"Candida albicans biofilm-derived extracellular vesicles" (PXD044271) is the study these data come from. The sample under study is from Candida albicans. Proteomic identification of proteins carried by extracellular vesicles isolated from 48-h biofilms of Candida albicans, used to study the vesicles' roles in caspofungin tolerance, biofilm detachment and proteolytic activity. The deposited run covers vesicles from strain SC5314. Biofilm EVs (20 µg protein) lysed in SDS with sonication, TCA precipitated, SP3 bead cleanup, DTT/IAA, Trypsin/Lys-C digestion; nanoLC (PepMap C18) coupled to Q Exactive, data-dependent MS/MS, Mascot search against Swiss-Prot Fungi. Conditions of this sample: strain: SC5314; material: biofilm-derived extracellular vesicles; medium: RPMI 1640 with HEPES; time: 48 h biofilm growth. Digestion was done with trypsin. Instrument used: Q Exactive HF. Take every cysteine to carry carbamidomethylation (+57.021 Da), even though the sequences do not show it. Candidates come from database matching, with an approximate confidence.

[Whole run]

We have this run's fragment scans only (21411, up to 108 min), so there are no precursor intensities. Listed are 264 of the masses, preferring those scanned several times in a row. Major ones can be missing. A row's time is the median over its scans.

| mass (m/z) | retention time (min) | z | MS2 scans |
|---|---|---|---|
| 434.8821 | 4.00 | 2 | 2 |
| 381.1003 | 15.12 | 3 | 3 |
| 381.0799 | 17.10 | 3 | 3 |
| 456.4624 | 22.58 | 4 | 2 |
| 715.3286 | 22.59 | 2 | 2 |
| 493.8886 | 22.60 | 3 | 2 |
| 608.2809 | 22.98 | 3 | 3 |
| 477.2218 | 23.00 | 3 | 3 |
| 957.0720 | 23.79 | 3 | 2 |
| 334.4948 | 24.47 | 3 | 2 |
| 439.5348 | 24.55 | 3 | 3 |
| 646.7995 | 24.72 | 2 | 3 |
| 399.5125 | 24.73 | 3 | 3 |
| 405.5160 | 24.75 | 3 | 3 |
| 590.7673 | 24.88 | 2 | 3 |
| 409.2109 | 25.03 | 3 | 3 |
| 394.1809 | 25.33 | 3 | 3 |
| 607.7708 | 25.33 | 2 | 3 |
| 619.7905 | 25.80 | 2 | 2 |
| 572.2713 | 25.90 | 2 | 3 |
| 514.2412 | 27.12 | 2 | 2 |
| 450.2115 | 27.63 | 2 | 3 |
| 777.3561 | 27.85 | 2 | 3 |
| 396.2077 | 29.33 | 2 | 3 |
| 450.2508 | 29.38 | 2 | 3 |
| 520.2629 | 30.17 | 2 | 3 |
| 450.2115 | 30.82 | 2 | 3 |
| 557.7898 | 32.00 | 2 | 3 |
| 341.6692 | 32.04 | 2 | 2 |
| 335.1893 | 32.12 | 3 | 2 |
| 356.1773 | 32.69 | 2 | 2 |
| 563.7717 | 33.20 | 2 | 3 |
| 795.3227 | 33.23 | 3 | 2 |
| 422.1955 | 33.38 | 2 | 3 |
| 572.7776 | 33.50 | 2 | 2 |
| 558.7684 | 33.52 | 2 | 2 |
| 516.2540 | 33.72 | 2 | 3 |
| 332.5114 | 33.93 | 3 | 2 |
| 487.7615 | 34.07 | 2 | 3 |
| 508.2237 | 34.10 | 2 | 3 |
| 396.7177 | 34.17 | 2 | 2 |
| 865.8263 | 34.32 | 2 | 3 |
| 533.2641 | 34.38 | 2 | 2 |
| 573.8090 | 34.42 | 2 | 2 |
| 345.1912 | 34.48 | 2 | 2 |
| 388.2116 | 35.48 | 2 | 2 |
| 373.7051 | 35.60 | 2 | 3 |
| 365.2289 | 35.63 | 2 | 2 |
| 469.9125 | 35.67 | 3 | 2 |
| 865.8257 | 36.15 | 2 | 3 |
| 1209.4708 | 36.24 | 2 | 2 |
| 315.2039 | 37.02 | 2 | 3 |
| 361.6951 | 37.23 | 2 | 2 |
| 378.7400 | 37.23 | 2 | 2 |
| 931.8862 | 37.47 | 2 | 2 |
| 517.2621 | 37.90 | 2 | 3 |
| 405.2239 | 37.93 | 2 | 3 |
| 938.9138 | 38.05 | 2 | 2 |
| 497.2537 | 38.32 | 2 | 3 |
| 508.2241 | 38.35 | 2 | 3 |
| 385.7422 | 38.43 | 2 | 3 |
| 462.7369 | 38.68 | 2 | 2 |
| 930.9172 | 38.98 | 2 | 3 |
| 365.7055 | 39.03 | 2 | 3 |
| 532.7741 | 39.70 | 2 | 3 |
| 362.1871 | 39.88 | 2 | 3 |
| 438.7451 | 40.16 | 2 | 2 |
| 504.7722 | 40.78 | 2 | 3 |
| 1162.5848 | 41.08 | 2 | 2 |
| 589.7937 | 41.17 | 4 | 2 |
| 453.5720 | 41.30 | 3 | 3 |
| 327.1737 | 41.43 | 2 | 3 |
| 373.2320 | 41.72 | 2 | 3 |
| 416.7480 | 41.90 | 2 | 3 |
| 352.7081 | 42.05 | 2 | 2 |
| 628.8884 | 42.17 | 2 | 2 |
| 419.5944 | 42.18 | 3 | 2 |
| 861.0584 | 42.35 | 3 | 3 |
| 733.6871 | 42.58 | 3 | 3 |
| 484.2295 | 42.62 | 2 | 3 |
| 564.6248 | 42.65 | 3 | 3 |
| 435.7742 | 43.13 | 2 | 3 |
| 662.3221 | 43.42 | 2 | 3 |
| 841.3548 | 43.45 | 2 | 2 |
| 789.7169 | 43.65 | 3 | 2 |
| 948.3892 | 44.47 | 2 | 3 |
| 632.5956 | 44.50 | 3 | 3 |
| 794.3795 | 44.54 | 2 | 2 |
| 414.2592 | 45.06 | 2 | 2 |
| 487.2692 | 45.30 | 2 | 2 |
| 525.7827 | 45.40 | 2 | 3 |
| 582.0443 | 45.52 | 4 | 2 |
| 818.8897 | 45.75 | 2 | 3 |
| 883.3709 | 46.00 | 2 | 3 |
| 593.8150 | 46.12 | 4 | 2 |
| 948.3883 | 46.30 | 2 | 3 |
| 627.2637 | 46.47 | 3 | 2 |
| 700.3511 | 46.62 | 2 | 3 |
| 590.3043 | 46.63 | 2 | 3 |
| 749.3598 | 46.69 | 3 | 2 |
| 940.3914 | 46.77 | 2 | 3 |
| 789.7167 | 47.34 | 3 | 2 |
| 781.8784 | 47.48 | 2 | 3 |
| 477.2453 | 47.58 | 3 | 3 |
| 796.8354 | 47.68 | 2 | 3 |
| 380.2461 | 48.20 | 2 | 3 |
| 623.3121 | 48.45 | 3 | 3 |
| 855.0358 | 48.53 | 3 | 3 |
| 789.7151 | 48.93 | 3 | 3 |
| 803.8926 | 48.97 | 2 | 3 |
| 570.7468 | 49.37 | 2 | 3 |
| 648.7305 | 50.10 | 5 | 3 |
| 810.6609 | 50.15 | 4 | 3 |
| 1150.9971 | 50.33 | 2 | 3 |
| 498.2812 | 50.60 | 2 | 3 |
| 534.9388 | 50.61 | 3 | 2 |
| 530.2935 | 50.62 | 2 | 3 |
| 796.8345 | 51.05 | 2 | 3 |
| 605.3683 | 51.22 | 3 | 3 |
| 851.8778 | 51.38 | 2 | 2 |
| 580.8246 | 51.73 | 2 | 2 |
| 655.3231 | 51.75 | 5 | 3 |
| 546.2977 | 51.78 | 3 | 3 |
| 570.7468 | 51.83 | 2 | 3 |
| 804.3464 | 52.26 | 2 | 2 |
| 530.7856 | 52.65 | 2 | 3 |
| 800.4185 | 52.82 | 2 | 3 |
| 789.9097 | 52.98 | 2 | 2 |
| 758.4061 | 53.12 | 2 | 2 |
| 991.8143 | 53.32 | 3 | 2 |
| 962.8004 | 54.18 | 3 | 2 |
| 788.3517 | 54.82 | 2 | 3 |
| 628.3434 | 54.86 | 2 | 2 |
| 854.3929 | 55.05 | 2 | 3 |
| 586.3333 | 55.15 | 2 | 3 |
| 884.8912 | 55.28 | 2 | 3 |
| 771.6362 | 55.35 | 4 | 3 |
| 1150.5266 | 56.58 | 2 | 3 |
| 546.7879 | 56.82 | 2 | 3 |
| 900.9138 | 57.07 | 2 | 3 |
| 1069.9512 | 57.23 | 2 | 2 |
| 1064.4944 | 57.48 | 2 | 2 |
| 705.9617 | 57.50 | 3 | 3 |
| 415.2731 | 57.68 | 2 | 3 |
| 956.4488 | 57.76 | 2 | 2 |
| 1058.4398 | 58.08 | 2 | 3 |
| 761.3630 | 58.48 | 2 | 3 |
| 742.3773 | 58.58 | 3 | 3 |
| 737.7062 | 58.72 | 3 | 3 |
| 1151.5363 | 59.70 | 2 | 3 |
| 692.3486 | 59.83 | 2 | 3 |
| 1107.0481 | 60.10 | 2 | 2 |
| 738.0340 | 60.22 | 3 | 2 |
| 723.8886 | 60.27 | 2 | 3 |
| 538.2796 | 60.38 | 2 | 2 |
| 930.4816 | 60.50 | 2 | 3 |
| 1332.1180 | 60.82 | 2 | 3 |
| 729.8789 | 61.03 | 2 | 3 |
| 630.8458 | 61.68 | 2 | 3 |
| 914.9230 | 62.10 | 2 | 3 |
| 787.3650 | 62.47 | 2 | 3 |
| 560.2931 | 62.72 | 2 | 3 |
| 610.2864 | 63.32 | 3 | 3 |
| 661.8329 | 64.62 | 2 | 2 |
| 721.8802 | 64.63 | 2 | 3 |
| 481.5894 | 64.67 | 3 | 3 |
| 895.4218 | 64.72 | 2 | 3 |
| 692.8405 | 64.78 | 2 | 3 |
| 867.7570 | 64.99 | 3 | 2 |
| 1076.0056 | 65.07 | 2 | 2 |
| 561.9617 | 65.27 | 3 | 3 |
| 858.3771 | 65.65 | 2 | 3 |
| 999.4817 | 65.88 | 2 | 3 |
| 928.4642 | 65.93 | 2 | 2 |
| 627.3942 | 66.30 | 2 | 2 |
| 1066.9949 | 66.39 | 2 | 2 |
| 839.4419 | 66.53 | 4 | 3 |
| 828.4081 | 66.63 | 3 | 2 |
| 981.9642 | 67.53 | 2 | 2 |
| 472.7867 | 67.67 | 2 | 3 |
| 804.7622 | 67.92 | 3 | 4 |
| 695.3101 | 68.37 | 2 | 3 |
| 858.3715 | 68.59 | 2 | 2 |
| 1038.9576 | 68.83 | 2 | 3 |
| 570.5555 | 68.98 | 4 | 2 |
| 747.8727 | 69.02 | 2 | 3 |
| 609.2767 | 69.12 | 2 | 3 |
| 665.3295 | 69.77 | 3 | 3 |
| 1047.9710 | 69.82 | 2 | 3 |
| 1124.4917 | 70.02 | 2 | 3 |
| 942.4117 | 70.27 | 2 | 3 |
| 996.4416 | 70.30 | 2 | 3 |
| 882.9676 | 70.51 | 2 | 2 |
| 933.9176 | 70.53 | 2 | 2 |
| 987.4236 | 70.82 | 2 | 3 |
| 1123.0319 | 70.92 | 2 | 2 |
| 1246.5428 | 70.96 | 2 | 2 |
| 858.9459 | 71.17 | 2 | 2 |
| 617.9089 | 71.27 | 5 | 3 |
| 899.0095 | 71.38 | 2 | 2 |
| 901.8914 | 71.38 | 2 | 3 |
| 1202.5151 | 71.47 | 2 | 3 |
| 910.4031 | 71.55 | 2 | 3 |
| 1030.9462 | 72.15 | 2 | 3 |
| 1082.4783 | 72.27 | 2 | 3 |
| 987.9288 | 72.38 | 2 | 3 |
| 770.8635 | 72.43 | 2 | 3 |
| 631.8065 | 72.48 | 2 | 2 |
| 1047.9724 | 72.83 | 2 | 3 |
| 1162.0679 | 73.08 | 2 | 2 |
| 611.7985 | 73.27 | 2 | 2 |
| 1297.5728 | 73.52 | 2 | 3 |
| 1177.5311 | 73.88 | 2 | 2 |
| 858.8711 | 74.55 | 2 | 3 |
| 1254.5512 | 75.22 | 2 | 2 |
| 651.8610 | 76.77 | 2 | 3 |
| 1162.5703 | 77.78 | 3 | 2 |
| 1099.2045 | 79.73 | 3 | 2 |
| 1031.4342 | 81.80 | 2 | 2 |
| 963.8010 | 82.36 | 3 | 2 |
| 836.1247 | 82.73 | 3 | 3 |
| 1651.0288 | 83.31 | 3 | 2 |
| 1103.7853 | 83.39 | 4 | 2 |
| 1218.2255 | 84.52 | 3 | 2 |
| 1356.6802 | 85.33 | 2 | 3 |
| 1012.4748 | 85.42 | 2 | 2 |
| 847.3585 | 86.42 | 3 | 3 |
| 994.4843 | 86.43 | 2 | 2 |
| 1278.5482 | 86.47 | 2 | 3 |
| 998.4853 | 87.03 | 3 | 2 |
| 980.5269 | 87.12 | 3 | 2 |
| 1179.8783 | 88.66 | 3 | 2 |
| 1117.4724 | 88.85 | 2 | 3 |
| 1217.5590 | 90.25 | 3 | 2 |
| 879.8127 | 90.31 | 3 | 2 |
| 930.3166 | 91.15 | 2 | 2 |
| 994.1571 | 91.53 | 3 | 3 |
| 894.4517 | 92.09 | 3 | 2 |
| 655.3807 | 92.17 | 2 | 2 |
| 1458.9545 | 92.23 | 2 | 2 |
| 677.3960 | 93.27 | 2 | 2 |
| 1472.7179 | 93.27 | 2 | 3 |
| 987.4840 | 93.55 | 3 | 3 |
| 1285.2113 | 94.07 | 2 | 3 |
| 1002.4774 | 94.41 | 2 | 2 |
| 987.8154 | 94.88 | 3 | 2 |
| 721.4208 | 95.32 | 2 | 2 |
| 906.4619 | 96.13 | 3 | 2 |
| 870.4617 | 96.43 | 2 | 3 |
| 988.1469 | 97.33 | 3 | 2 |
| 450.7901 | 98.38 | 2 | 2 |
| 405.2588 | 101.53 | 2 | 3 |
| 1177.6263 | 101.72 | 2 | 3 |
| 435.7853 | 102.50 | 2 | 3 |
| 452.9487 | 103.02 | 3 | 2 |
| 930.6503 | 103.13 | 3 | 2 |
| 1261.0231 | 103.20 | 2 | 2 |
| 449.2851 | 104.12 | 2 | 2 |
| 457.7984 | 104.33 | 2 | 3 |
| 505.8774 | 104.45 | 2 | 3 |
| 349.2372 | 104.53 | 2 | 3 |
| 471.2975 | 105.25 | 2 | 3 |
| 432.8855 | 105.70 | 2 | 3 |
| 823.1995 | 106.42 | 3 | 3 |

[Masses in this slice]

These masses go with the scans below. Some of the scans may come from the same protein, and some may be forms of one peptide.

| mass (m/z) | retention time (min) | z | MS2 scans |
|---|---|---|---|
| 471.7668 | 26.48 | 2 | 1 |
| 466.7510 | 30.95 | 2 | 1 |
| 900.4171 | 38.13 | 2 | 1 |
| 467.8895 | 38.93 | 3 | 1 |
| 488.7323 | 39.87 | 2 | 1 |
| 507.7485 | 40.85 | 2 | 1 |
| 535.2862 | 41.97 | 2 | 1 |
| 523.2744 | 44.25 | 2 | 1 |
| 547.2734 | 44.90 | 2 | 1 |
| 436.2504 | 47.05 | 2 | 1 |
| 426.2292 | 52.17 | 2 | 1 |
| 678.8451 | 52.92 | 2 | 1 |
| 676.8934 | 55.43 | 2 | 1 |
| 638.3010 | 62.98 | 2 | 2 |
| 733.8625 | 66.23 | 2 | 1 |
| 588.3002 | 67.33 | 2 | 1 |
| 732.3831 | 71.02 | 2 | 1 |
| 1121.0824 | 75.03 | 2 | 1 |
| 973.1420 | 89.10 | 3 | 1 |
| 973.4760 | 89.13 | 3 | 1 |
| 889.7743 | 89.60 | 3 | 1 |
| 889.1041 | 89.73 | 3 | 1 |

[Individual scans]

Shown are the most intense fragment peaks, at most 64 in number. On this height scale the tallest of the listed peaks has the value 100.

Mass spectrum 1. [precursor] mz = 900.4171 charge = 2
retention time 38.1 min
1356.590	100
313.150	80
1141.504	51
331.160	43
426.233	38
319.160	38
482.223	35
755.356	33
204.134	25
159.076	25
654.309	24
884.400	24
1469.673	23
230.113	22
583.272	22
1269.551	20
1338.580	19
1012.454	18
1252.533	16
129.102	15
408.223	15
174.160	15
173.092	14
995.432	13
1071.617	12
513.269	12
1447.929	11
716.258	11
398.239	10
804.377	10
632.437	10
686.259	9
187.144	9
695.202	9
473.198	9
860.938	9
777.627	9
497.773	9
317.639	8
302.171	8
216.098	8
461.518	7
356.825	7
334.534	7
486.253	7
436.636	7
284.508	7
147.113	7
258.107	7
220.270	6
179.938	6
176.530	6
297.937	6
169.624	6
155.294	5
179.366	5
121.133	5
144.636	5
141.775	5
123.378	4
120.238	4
Call: SAATISQEQETATYDGK
Match probability: 99%
Protein: Chorismate synthase (ARO2, A0A1D8PTK1)
Ion assignments:
147.113 → y1
204.134 → y2
319.160 → y3
482.223 → y4
583.272 → y5
654.309 → y6
755.356 → y7
884.400 → y8
1012.454 → y9
1141.504 → y10
1269.551 → y11
1356.590 → y12
1469.673 → y13
159.076 → b2
230.113 → b3
331.160 → b4
129.102 → y1-H2O
995.432 → y9-NH3
1252.533 → y11-NH3
1338.580 → y12-H2O
313.150 → b4-H2O
426.233 → b5-H2O
513.269 → b6-H2O
173.092 → internal AT
216.098 → internal SQ
258.107 → internal QE
302.171 → internal TIS
473.198 → internal SQEQ

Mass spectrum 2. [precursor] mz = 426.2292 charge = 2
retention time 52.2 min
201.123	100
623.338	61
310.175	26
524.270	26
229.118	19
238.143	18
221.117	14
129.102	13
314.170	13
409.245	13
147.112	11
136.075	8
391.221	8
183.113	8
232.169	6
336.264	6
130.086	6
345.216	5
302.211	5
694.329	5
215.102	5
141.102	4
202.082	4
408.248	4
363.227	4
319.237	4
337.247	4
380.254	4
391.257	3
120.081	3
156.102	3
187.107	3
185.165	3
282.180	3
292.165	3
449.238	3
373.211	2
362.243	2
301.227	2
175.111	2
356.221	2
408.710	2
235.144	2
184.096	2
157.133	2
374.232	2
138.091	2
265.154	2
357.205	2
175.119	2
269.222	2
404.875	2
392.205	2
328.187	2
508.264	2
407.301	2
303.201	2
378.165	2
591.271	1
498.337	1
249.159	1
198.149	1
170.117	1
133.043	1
Call: DLVDVYK
Match probability: 99%
Protein: Phosphatidyl synthase (SRG1, A0A1D8PNE5)
Ion assignments:
147.112 → y1
310.175 → y2
409.245 → y3
524.270 → y4
623.338 → y5
229.118 → b2
328.187 → b3
129.102 → y1-H2O
130.086 → y1-NH3
292.165 → y2-H2O
201.123 → a2
187.107 → internal VD-CO
215.102 → internal VD
314.170 → internal VDV
378.165 → internal DVY
136.075 → Y immonium

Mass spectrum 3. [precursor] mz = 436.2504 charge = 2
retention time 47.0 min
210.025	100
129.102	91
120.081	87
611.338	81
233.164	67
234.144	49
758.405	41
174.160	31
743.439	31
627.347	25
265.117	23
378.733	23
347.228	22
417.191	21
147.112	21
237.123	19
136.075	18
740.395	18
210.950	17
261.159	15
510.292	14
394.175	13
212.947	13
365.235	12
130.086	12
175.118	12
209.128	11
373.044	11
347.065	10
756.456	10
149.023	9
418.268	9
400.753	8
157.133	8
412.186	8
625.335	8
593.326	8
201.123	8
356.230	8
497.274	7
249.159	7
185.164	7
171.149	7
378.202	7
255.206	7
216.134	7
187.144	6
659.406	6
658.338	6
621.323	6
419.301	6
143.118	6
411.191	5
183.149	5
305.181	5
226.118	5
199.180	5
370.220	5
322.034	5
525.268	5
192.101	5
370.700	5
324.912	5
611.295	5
Call: LFTYISK
Match probability: 98%
Protein: Alpha,alpha-trehalose-phosphate synthase [UDP-forming] (TPS1, Q92410)
Ion assignments:
147.112 → y1
234.144 → y2
347.228 → y3
510.292 → y4
611.338 → y5
758.405 → y6
261.159 → b2
525.268 → b4
129.102 → y1-H2O
130.086 → y1-NH3
216.134 → y2-H2O
593.326 → y5-H2O
740.395 → y6-H2O
370.700 → y6-H2O 2+
233.164 → a2
497.274 → a4
201.123 → internal IS
237.123 → internal TY-CO
265.117 → internal TY
378.202 → internal TYI
394.175 → internal FTY-H2O
412.186 → internal FTY
120.081 → F immonium
136.075 → Y immonium

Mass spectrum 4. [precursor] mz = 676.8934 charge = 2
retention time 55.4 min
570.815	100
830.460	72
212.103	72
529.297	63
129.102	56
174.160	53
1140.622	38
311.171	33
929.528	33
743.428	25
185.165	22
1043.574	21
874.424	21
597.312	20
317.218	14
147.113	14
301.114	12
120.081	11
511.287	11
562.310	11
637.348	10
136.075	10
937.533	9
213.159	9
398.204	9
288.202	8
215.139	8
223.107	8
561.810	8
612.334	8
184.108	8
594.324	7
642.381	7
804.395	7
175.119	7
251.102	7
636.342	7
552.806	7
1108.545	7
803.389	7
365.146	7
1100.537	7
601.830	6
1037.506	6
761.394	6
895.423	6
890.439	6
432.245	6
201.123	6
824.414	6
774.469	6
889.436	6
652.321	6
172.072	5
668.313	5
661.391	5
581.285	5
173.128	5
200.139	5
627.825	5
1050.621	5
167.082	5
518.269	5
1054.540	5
Call: IVPNVSTLPN[Deamidated]GIK
Match probability: 99%
Protein: Alpha,alpha-trehalose-phosphate synthase [UDP-forming] (TPS1, Q92410)
Ion assignments:
147.113 → y1
317.218 → y3
432.245 → y4
529.297 → y5
642.381 → y6
743.428 → y7
830.460 → y8
929.528 → y9
1043.574 → y10
1140.622 → y11
570.815 → y11 2+
213.159 → b2
129.102 → y1-H2O
561.810 → y11-H2O 2+
185.165 → a2
184.108 → internal PN-CO
212.103 → internal PN
215.139 → internal TL
311.171 → internal VPN
398.204 → internal PNVS
612.334 → internal PNVSTL
562.310 → y11-H2O 2+ iso1

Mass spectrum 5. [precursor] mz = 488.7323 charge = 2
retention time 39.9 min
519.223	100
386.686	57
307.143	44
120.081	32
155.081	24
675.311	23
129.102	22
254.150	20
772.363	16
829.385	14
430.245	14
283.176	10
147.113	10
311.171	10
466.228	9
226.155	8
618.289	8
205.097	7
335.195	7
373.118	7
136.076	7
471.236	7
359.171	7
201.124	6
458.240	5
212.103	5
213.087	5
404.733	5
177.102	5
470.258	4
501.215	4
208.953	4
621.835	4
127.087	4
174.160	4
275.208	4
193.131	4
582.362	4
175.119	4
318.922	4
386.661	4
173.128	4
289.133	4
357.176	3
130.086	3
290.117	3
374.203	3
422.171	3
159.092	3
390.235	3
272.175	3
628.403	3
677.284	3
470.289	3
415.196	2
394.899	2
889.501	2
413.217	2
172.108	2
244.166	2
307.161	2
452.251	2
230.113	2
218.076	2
Call: FGPGVPDCK
Match probability: 99%
Protein: Asm3p (ASM3, Q5ABD3)
Ion assignments:
147.113 → y1
307.143 → y2
422.171 → y3
519.223 → y4
618.289 → y5
675.311 → y6
772.363 → y7
386.686 → y7 2+
829.385 → y8
415.196 → y8 2+
205.097 → b2
359.171 → b4
458.240 → b5
129.102 → y1-H2O
130.086 → y1-NH3
289.133 → y2-H2O
290.117 → y2-NH3
501.215 → y4-H2O
177.102 → a2
430.245 → a5
127.087 → internal GP-CO
155.081 → internal GP
212.103 → internal GPG
213.087 → internal PD
254.150 → internal PGV
311.171 → internal GPGV
373.118 → internal PDC
466.228 → internal PGVPD
120.081 → F immonium

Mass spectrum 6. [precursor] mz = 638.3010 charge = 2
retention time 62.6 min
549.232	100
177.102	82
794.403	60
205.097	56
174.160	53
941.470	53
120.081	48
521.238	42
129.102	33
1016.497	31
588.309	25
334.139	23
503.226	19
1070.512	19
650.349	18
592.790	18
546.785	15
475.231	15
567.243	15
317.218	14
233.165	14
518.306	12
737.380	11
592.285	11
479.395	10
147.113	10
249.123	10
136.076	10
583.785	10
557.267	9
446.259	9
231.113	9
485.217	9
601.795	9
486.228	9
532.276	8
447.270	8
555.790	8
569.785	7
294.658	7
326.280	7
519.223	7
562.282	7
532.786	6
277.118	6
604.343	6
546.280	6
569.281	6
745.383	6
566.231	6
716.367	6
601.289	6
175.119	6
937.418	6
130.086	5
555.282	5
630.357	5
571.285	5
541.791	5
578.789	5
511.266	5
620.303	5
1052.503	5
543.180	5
Call: GFEFGSGFEGIK at M+1
Match probability: 90%
Protein: Chorismate synthase (ARO2, A0A1D8PTK1)
Ion assignments:
147.113 → y1
317.218 → y3
446.259 → y4
650.349 → y6
737.380 → y7
794.403 → y8
941.470 → y9
1070.512 → y10
205.097 → b2
334.139 → b3
129.102 → y1-H2O
130.086 → y1-NH3
1052.503 → y10-H2O
177.102 → a2
120.081 → F immonium

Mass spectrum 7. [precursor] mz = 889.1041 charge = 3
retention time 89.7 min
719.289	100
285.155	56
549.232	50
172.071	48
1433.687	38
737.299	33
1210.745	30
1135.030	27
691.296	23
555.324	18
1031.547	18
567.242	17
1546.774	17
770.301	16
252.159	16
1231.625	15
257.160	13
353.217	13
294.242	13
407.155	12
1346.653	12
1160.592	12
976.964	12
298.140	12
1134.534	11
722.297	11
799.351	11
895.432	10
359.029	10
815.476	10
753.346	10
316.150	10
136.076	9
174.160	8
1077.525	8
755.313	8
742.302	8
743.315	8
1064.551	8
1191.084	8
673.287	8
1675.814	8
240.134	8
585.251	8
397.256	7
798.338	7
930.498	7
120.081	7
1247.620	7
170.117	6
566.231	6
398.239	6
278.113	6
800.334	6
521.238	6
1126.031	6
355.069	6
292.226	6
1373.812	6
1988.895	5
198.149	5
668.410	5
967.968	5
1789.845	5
Call: GNLIDSIYNELSDAETDFIGTHLK
Match probability: 99%
Protein: Asm3p (ASM3, Q5ABD3)
Ion assignments:
397.256 → y3
555.324 → y5
668.410 → y6
815.476 → y7
930.498 → y8
1031.547 → y9
1160.592 → y10
1231.625 → y11
1346.653 → y12
1433.687 → y13
1546.774 → y14
1675.814 → y15
1789.845 → y16
895.432 → y16 2+
976.964 → y17 2+
1134.534 → y20 2+
1191.084 → y21 2+
1247.620 → y22 2+
172.071 → b2
285.155 → b3
398.239 → b4
1126.031 → y20-NH3 2+
257.160 → a3
278.113 → internal YN
298.140 → internal IDS-H2O
316.150 → internal IDS
407.155 → internal YNE
120.081 → F immonium
136.076 → Y immonium
1135.030 → y20 2+ iso1

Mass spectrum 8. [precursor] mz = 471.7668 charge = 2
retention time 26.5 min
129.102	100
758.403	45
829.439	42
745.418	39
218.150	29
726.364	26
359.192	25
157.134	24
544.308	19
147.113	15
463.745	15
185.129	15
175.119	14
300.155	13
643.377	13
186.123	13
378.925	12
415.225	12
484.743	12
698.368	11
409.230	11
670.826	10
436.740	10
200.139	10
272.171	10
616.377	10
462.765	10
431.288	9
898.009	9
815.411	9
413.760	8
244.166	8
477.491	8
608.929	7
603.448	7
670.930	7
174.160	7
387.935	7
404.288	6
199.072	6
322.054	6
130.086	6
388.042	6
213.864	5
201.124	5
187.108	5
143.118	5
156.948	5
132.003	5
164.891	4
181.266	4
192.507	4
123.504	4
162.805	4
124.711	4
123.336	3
Call: IADVGKPDK
Match probability: 99%
Protein: Phosphatidyl synthase (SRG1, A0A1D8PNE5)
Ion assignments:
147.113 → y1
359.192 → y3
544.308 → y5
643.377 → y6
758.403 → y7
829.439 → y8
415.225 → y8 2+
185.129 → b2
300.155 → b3
129.102 → y1-H2O
130.086 → y1-NH3
157.134 → a2
462.765 → precursor-H2O 2+

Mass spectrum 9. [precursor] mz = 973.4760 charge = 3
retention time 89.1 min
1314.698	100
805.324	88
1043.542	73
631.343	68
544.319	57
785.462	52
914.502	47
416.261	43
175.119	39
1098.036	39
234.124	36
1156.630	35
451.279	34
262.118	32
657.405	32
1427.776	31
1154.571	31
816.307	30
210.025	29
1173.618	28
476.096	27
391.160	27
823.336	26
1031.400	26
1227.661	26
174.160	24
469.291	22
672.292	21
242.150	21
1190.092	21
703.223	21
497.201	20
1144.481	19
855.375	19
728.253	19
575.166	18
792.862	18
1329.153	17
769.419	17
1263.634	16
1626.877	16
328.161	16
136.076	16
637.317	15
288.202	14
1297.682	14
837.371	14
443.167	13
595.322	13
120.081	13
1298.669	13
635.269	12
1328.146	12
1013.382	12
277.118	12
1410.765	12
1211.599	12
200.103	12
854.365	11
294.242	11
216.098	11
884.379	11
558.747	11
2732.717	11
Call: NFEFAIFTGDVVDHLLLSCTPEYTK at M+2
Match probability: 90%
Protein: Asm3p (ASM3, Q5ABD3)
Ion assignments:
637.317 → y5
1211.599 → y10
1098.036 → y19 2+
1154.571 → y20 2+
1190.092 → y21 2+
1263.634 → y22 2+
1328.146 → y23 2+
262.118 → b2
391.160 → b3
234.124 → a2
120.081 → F immonium
136.076 → Y immonium

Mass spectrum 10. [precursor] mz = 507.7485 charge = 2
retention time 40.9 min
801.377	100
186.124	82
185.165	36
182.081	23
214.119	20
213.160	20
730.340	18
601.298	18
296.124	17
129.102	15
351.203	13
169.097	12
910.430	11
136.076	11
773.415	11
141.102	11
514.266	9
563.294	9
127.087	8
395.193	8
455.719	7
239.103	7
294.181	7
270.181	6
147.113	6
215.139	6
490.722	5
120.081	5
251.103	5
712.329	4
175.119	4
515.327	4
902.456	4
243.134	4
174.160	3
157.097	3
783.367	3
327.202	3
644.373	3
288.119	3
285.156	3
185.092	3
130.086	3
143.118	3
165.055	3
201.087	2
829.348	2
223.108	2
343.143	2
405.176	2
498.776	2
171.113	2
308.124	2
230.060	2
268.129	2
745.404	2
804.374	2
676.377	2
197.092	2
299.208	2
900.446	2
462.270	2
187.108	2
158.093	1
Call: NVAESYGFK
Match probability: 99%
Protein: Phosphatidyl synthase (SRG1, A0A1D8PNE5)
Ion assignments:
147.113 → y1
294.181 → y2
351.203 → y3
514.266 → y4
601.298 → y5
730.340 → y6
801.377 → y7
900.446 → y8
214.119 → b2
285.156 → b3
129.102 → y1-H2O
130.086 → y1-NH3
712.329 → y6-H2O
783.367 → y7-H2O
197.092 → b2-NH3
268.129 → b3-NH3
186.124 → a2
143.118 → internal VA-CO
171.113 → internal VA
201.087 → internal AE
223.108 → internal SY-CO
251.103 → internal SY
288.119 → internal AES
308.124 → internal SYG
120.081 → F immonium
136.076 → Y immonium

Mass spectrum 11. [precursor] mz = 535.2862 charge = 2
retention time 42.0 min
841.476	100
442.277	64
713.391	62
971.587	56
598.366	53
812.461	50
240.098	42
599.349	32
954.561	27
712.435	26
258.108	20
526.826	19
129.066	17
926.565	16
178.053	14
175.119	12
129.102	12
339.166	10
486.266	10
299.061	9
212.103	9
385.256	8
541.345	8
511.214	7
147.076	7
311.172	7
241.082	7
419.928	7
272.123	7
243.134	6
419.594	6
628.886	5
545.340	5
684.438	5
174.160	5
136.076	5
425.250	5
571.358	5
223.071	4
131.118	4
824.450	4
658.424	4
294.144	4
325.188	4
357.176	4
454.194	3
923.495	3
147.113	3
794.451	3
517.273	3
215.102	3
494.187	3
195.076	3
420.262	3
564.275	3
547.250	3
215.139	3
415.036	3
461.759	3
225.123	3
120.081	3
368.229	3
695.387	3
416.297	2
Call: EQVDGVGPIR
Match probability: 99%
Protein: Chorismate synthase (ARO2, A0A1D8PTK1)
Ion assignments:
175.119 → y1
385.256 → y3
442.277 → y4
541.345 → y5
598.366 → y6
713.391 → y7
812.461 → y8
258.108 → b2
357.176 → b3
368.229 → y3-NH3
425.250 → y4-NH3
695.387 → y7-H2O
794.451 → y8-H2O
923.495 → y9-NH3
461.759 → y9-H2O 2+
240.098 → b2-H2O
241.082 → b2-NH3
339.166 → b3-H2O
454.194 → b4-H2O
511.214 → b5-H2O
215.102 → internal VD
272.123 → internal VDG
311.172 → internal GVGP

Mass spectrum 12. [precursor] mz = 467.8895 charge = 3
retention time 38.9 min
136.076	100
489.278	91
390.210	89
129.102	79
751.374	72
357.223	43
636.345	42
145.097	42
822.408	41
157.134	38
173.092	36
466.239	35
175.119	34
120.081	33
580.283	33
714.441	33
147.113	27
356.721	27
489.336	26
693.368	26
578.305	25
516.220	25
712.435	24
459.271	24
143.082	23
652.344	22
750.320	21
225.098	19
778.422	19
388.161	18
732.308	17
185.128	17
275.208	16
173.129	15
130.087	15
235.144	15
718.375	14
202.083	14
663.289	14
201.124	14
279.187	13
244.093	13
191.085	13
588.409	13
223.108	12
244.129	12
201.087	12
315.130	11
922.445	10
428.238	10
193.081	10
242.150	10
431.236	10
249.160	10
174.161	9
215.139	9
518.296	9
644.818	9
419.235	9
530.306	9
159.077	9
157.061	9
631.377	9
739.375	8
Call: SHYAGFSYVTNR
Match probability: 99%
Protein: Asm3p (ASM3, Q5ABD3)
Ion assignments:
175.119 → y1
390.210 → y3
489.278 → y4
652.344 → y5
739.375 → y6
225.098 → b2
388.161 → b3
516.220 → b5
663.289 → b6
750.320 → b7
580.283 → y10-H2O 2+
732.308 → b7-H2O
120.081 → F immonium
136.076 → Y immonium

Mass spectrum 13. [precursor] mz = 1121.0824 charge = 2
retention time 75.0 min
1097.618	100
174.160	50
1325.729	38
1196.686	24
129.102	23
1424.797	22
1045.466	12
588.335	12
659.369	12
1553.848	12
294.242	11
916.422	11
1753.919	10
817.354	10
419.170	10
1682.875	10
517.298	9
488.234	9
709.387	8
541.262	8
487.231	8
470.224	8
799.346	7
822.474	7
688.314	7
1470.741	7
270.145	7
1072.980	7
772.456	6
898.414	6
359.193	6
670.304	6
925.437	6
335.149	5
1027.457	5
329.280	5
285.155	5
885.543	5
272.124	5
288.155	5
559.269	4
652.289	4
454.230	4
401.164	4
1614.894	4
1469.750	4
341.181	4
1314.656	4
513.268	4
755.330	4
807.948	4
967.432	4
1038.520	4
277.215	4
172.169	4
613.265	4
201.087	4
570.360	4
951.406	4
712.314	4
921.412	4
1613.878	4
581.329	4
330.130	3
Call: SSIAEAEEVEVPDILAAQIEK
Match probability: 99%
Protein: Phosphatidyl synthase (SRG1, A0A1D8PNE5)
Ion assignments:
517.298 → y4
588.335 → y5
659.369 → y6
772.456 → y7
885.543 → y8
1097.618 → y10
1196.686 → y11
1325.729 → y12
1424.797 → y13
1553.848 → y14
1682.875 → y15
1753.919 → y16
288.155 → b3
359.193 → b4
488.234 → b5
559.269 → b6
688.314 → b7
817.354 → b8
916.422 → b9
1045.466 → b10
129.102 → y1-H2O
270.145 → b3-H2O
341.181 → b4-H2O
470.224 → b5-H2O
541.262 → b6-H2O
670.304 → b7-H2O
799.346 → b8-H2O
898.414 → b9-H2O
1027.457 → b10-H2O
201.087 → internal AE
272.124 → internal AEA
330.130 → internal EAE
401.164 → internal AEAE
581.329 → internal PDILAA

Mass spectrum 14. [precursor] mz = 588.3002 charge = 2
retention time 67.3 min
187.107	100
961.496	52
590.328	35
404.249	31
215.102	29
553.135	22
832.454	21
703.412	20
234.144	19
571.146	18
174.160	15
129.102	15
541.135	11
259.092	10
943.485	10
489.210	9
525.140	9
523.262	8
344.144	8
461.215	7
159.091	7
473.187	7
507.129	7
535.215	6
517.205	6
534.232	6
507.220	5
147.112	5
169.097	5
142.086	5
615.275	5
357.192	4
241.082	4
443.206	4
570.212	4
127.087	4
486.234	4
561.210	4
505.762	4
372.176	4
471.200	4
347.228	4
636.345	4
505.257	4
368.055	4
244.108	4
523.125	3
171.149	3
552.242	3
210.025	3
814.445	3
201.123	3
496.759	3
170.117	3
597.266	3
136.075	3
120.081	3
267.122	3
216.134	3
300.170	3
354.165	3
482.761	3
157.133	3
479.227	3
Call: DVEELWGISK
Match probability: 99%
Protein: Asm3p (ASM3, Q5ABD3)
Ion assignments:
147.112 → y1
234.144 → y2
347.228 → y3
404.249 → y4
590.328 → y5
703.412 → y6
832.454 → y7
961.496 → y8
215.102 → b2
344.144 → b3
473.187 → b4
129.102 → y1-H2O
216.134 → y2-H2O
814.445 → y7-H2O
943.485 → y8-H2O
187.107 → a2
201.123 → internal IS
241.082 → internal EE-H2O
244.108 → internal WG
259.092 → internal EE
300.170 → internal LW
354.165 → internal EEL-H2O
357.192 → internal LWG
372.176 → internal EEL
486.234 → internal ELWG
159.091 → W immonium

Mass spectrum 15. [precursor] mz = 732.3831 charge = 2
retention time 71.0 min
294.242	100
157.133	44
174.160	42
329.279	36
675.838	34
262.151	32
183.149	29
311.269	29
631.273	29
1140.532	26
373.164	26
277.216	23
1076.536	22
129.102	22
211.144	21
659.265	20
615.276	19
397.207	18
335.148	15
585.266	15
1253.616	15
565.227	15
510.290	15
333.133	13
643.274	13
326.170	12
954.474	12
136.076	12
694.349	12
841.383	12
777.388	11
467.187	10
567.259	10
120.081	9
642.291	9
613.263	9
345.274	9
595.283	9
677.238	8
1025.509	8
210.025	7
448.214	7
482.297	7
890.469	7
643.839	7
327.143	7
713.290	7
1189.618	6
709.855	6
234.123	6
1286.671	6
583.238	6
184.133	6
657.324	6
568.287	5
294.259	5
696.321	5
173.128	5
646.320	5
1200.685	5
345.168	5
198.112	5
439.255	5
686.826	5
Call: IPIDAIM[Oxidation]VFADSR
Match probability: 99%
Protein: Phosphatidyl synthase (SRG1, A0A1D8PNE5)
Ion assignments:
262.151 → y2
448.214 → y4
595.283 → y5
694.349 → y6
841.383 → y7
954.474 → y8
1025.509 → y9
1140.532 → y10
1253.616 → y11
675.838 → y12 2+
211.144 → b2
439.255 → b4
510.290 → b5
777.388 → y7-CH4SO
890.469 → y8-CH4SO
1076.536 → y10-CH4SO
1189.618 → y11-CH4SO
1286.671 → y12-CH4SO
643.839 → y12-CH4SO 2+
183.149 → a2
482.297 → a5
326.170 → internal PID
397.207 → internal PIDA
657.324 → internal PIDAIM[Oxidation]
120.081 → F immonium

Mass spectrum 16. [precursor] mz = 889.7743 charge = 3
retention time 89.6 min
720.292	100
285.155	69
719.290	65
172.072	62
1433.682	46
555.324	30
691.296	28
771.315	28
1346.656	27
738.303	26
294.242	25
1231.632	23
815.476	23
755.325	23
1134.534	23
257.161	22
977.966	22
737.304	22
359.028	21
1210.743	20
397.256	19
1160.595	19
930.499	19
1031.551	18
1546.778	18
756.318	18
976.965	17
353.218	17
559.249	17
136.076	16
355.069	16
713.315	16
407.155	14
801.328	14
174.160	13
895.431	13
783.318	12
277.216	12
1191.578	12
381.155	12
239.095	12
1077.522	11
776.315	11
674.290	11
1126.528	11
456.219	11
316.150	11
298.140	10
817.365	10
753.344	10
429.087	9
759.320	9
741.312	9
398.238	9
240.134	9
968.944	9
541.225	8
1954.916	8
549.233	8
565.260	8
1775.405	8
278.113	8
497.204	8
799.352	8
Call: GNLIDSIYNELSDAETDFIGTHLK at M+2
Match probability: 99%
Protein: Asm3p (ASM3, Q5ABD3)
Ion assignments:
397.256 → y3
555.324 → y5
815.476 → y7
930.499 → y8
1031.551 → y9
1160.595 → y10
1231.632 → y11
1346.656 → y12
1433.682 → y13
1546.778 → y14
895.431 → y16 2+
976.965 → y17 2+
1134.534 → y20 2+
172.072 → b2
285.155 → b3
398.238 → b4
257.161 → a3
298.140 → internal IDS-H2O
316.150 → internal IDS
407.155 → internal YNE
136.076 → Y immonium

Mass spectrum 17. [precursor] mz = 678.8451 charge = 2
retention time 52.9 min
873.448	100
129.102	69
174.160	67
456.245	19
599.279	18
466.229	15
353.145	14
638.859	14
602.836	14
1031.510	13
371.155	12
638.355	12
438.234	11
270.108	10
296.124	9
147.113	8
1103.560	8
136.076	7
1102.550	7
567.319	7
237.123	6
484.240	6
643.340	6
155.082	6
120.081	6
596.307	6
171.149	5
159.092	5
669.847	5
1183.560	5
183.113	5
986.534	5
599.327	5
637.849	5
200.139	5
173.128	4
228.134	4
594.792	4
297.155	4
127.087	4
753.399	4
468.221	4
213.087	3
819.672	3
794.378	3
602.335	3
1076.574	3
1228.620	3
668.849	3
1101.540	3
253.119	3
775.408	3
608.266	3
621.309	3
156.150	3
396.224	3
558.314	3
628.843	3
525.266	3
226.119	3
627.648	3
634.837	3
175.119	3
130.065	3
Call: GPDTIPQAVEAMK
Match probability: 90%
Protein: Phosphatidyl synthase (SRG1, A0A1D8PNE5)
Ion assignments:
147.113 → y1
873.448 → y8
986.534 → y9
155.082 → b2
270.108 → b3
371.155 → b4
484.240 → b5
129.102 → y1-H2O
353.145 → b4-H2O
466.229 → b5-H2O
127.087 → a2
456.245 → a5
297.155 → internal PQA
396.224 → internal PQAV
525.266 → internal PQAVE
596.307 → internal PQAVEA

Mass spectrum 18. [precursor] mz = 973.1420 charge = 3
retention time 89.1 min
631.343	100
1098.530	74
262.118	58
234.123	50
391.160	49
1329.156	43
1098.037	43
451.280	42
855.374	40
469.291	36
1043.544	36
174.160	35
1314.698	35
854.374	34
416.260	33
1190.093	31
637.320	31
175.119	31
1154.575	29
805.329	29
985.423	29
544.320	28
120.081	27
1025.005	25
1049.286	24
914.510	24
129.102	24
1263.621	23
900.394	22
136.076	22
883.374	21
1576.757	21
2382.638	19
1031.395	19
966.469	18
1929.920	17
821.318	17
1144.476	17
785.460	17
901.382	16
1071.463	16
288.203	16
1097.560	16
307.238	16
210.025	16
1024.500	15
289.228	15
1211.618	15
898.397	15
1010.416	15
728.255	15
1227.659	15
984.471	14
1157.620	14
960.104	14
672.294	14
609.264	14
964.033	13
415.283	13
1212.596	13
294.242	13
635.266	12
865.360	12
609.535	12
Call: NFEFAIFTGDVVDHLLLSCTPEYTK at M+1
Match probability: 99%
Protein: Asm3p (ASM3, Q5ABD3)
Ion assignments:
637.320 → y5
898.397 → y7
985.423 → y8
1576.757 → y13
1024.500 → y18 2+
1098.037 → y19 2+
1154.575 → y20 2+
1190.093 → y21 2+
1263.621 → y22 2+
262.118 → b2
391.160 → b3
609.264 → b5
129.102 → y1-H2O
1929.920 → y17-NH3
234.123 → a2
120.081 → F immonium
136.076 → Y immonium
1025.005 → y18 2+ iso1
1098.530 → y19 2+ iso1

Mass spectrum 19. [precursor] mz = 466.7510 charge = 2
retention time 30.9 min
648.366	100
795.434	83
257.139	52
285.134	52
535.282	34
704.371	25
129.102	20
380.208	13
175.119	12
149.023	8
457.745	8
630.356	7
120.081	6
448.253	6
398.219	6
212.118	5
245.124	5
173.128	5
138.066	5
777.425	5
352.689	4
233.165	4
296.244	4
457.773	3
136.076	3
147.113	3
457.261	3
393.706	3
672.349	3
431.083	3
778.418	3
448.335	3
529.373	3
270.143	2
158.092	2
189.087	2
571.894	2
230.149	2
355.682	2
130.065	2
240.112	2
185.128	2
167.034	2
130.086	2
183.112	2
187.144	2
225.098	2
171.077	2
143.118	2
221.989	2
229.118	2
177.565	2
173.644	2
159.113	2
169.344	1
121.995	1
Call: HFISSVSR
Match probability: 99%
Protein: Alpha,alpha-trehalose-phosphate synthase [UDP-forming] (TPS1, Q92410)
Ion assignments:
175.119 → y1
448.253 → y4
535.282 → y5
648.366 → y6
795.434 → y7
285.134 → b2
398.219 → b3
158.092 → y1-NH3
245.124 → y2-NH3
630.356 → y6-H2O
777.425 → y7-H2O
380.208 → b3-H2O
257.139 → a2
457.745 → precursor-H2O 2+
120.081 → F immonium

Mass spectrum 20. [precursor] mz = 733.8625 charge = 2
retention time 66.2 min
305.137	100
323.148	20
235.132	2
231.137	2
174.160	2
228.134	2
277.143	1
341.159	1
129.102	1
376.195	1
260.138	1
Call: LNFADLVM[Oxidation]TPSDK
Match probability: 60%
Runners-up: something unlisted [40%]
Protein: Phosphatidyl synthase (SRG1, A0A1D8PNE5), if the peptide is right
Ion assignments:
228.134 → b2
129.102 → y1-H2O

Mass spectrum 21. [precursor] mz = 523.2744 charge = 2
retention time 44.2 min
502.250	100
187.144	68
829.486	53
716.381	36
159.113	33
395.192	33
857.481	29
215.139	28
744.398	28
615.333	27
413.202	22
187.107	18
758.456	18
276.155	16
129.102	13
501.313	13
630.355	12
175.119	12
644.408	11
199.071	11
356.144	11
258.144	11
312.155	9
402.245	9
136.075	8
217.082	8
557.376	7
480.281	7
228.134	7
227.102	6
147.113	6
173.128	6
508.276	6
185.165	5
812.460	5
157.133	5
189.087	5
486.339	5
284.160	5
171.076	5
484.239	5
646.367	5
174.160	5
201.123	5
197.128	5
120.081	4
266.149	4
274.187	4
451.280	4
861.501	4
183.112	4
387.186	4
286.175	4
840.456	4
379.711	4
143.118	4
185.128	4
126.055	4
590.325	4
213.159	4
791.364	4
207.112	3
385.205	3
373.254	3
Call: ESLTLPEEK
Match probability: 99%
Protein: Alpha,alpha-trehalose-phosphate synthase [UDP-forming] (TPS1, Q92410)
Ion assignments:
147.113 → y1
276.155 → y2
502.250 → y4
615.333 → y5
716.381 → y6
217.082 → b2
129.102 → y1-H2O
258.144 → y2-H2O
387.186 → y3-H2O
484.239 → y4-H2O
199.071 → b2-H2O
312.155 → b3-H2O
413.202 → b4-H2O
189.087 → a2
356.144 → internal PEE
Likely interfering peptide: TLANSALVVR, 2+, precursor 522.31. Ions: y1 175.119, b2 215.139, y2 274.187, b3 286.175, y3 373.254, y4 486.339, y5 557.376, y6 644.408, y7 758.456, y8 829.486

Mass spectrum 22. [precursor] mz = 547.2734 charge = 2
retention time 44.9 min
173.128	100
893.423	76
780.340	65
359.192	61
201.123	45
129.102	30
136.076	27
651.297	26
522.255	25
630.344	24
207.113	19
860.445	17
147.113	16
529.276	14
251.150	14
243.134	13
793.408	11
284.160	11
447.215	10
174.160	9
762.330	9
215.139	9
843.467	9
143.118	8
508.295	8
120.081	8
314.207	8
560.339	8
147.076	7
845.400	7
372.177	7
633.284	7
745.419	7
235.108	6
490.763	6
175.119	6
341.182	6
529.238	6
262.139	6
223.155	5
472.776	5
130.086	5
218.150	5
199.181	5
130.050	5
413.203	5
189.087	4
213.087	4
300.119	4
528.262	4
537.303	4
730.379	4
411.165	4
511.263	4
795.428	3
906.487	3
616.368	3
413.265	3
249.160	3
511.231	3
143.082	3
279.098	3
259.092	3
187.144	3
Call: SLIEEYPDK
Match probability: 99%
Protein: Asm3p (ASM3, Q5ABD3)
Ion assignments:
147.113 → y1
262.139 → y2
359.192 → y3
522.255 → y4
651.297 → y5
780.340 → y6
893.423 → y7
447.215 → y7 2+
201.123 → b2
314.207 → b3
129.102 → y1-H2O
130.086 → y1-NH3
341.182 → y3-H2O
633.284 → y5-H2O
762.330 → y6-H2O
173.128 → a2
213.087 → internal PD
215.139 → internal IE-CO
243.134 → internal IE
259.092 → internal EE
372.177 → internal IEE
136.076 → Y immonium

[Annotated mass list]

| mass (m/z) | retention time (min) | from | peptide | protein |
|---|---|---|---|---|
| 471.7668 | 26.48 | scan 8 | IADVGKPDK | SRG1 |
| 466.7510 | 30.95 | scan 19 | HFISSVSR | TPS1 |
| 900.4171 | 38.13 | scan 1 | SAATISQEQETATYDGK | ARO2 |
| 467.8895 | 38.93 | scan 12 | SHYAGFSYVTNR | ASM3 |
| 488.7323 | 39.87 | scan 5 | FGPGVPDCK | ASM3 |
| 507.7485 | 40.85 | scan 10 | NVAESYGFK | SRG1 |
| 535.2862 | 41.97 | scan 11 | EQVDGVGPIR | ARO2 |
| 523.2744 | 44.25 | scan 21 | ESLTLPEEK | TPS1 |
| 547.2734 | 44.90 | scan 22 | SLIEEYPDK | ASM3 |
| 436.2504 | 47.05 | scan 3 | LFTYISK | TPS1 |
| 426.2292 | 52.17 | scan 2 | DLVDVYK | SRG1 |
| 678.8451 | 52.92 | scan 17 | GPDTIPQAVEAMK | SRG1 |
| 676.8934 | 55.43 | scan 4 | IVPNVSTLPN[Deamidated]GIK | TPS1 |
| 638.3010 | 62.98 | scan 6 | GFEFGSGFEGIK at M+1 | ARO2 |
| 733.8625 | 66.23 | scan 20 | LNFADLVM[Oxidation]TPSDK (uncertain) | SRG1, if the peptide is right |
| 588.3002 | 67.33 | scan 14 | DVEELWGISK | ASM3 |
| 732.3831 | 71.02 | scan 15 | IPIDAIM[Oxidation]VFADSR | SRG1 |
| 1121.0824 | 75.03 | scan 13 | SSIAEAEEVEVPDILAAQIEK | SRG1 |
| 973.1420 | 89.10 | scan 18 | NFEFAIFTGDVVDHLLLSCTPEYTK at M+1 | ASM3 |
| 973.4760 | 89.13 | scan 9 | NFEFAIFTGDVVDHLLLSCTPEYTK at M+2 | ASM3 |
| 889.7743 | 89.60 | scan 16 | GNLIDSIYNELSDAETDFIGTHLK at M+2 | ASM3 |
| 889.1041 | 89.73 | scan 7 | GNLIDSIYNELSDAETDFIGTHLK | ASM3 |

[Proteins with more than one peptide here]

- Scans 1, 6 and 11: 3 peptides of Chorismate synthase (ARO2, A0A1D8PTK1). These scans cover residues 217-226, 289-300 and 347-363 of its 413 residues.
- Scans 2, 8, 10, 13, 15 and 17: 6 peptides of Phosphatidyl synthase (SRG1, A0A1D8PNE5). These scans cover residues 124-136, 190-196, 210-218, 255-267, 436-444 and 569-589 of its 597 residues. Scan 20 may belong here too.
- Scans 3, 4, 19 and 21: 4 peptides of Alpha,alpha-trehalose-phosphate synthase [UDP-forming] (TPS1, Q92410). These scans cover residues 209-229, 431-439 and 447-453 of its 478 residues.
- Scans 5, 7, 9, 12, 14, 16, 18 and 22: 6 peptides of Asm3p (ASM3, Q5ABD3). These scans cover residues 37-60, 82-90, 185-194, 341-365, 437-448 and 668-676 of its 707 residues.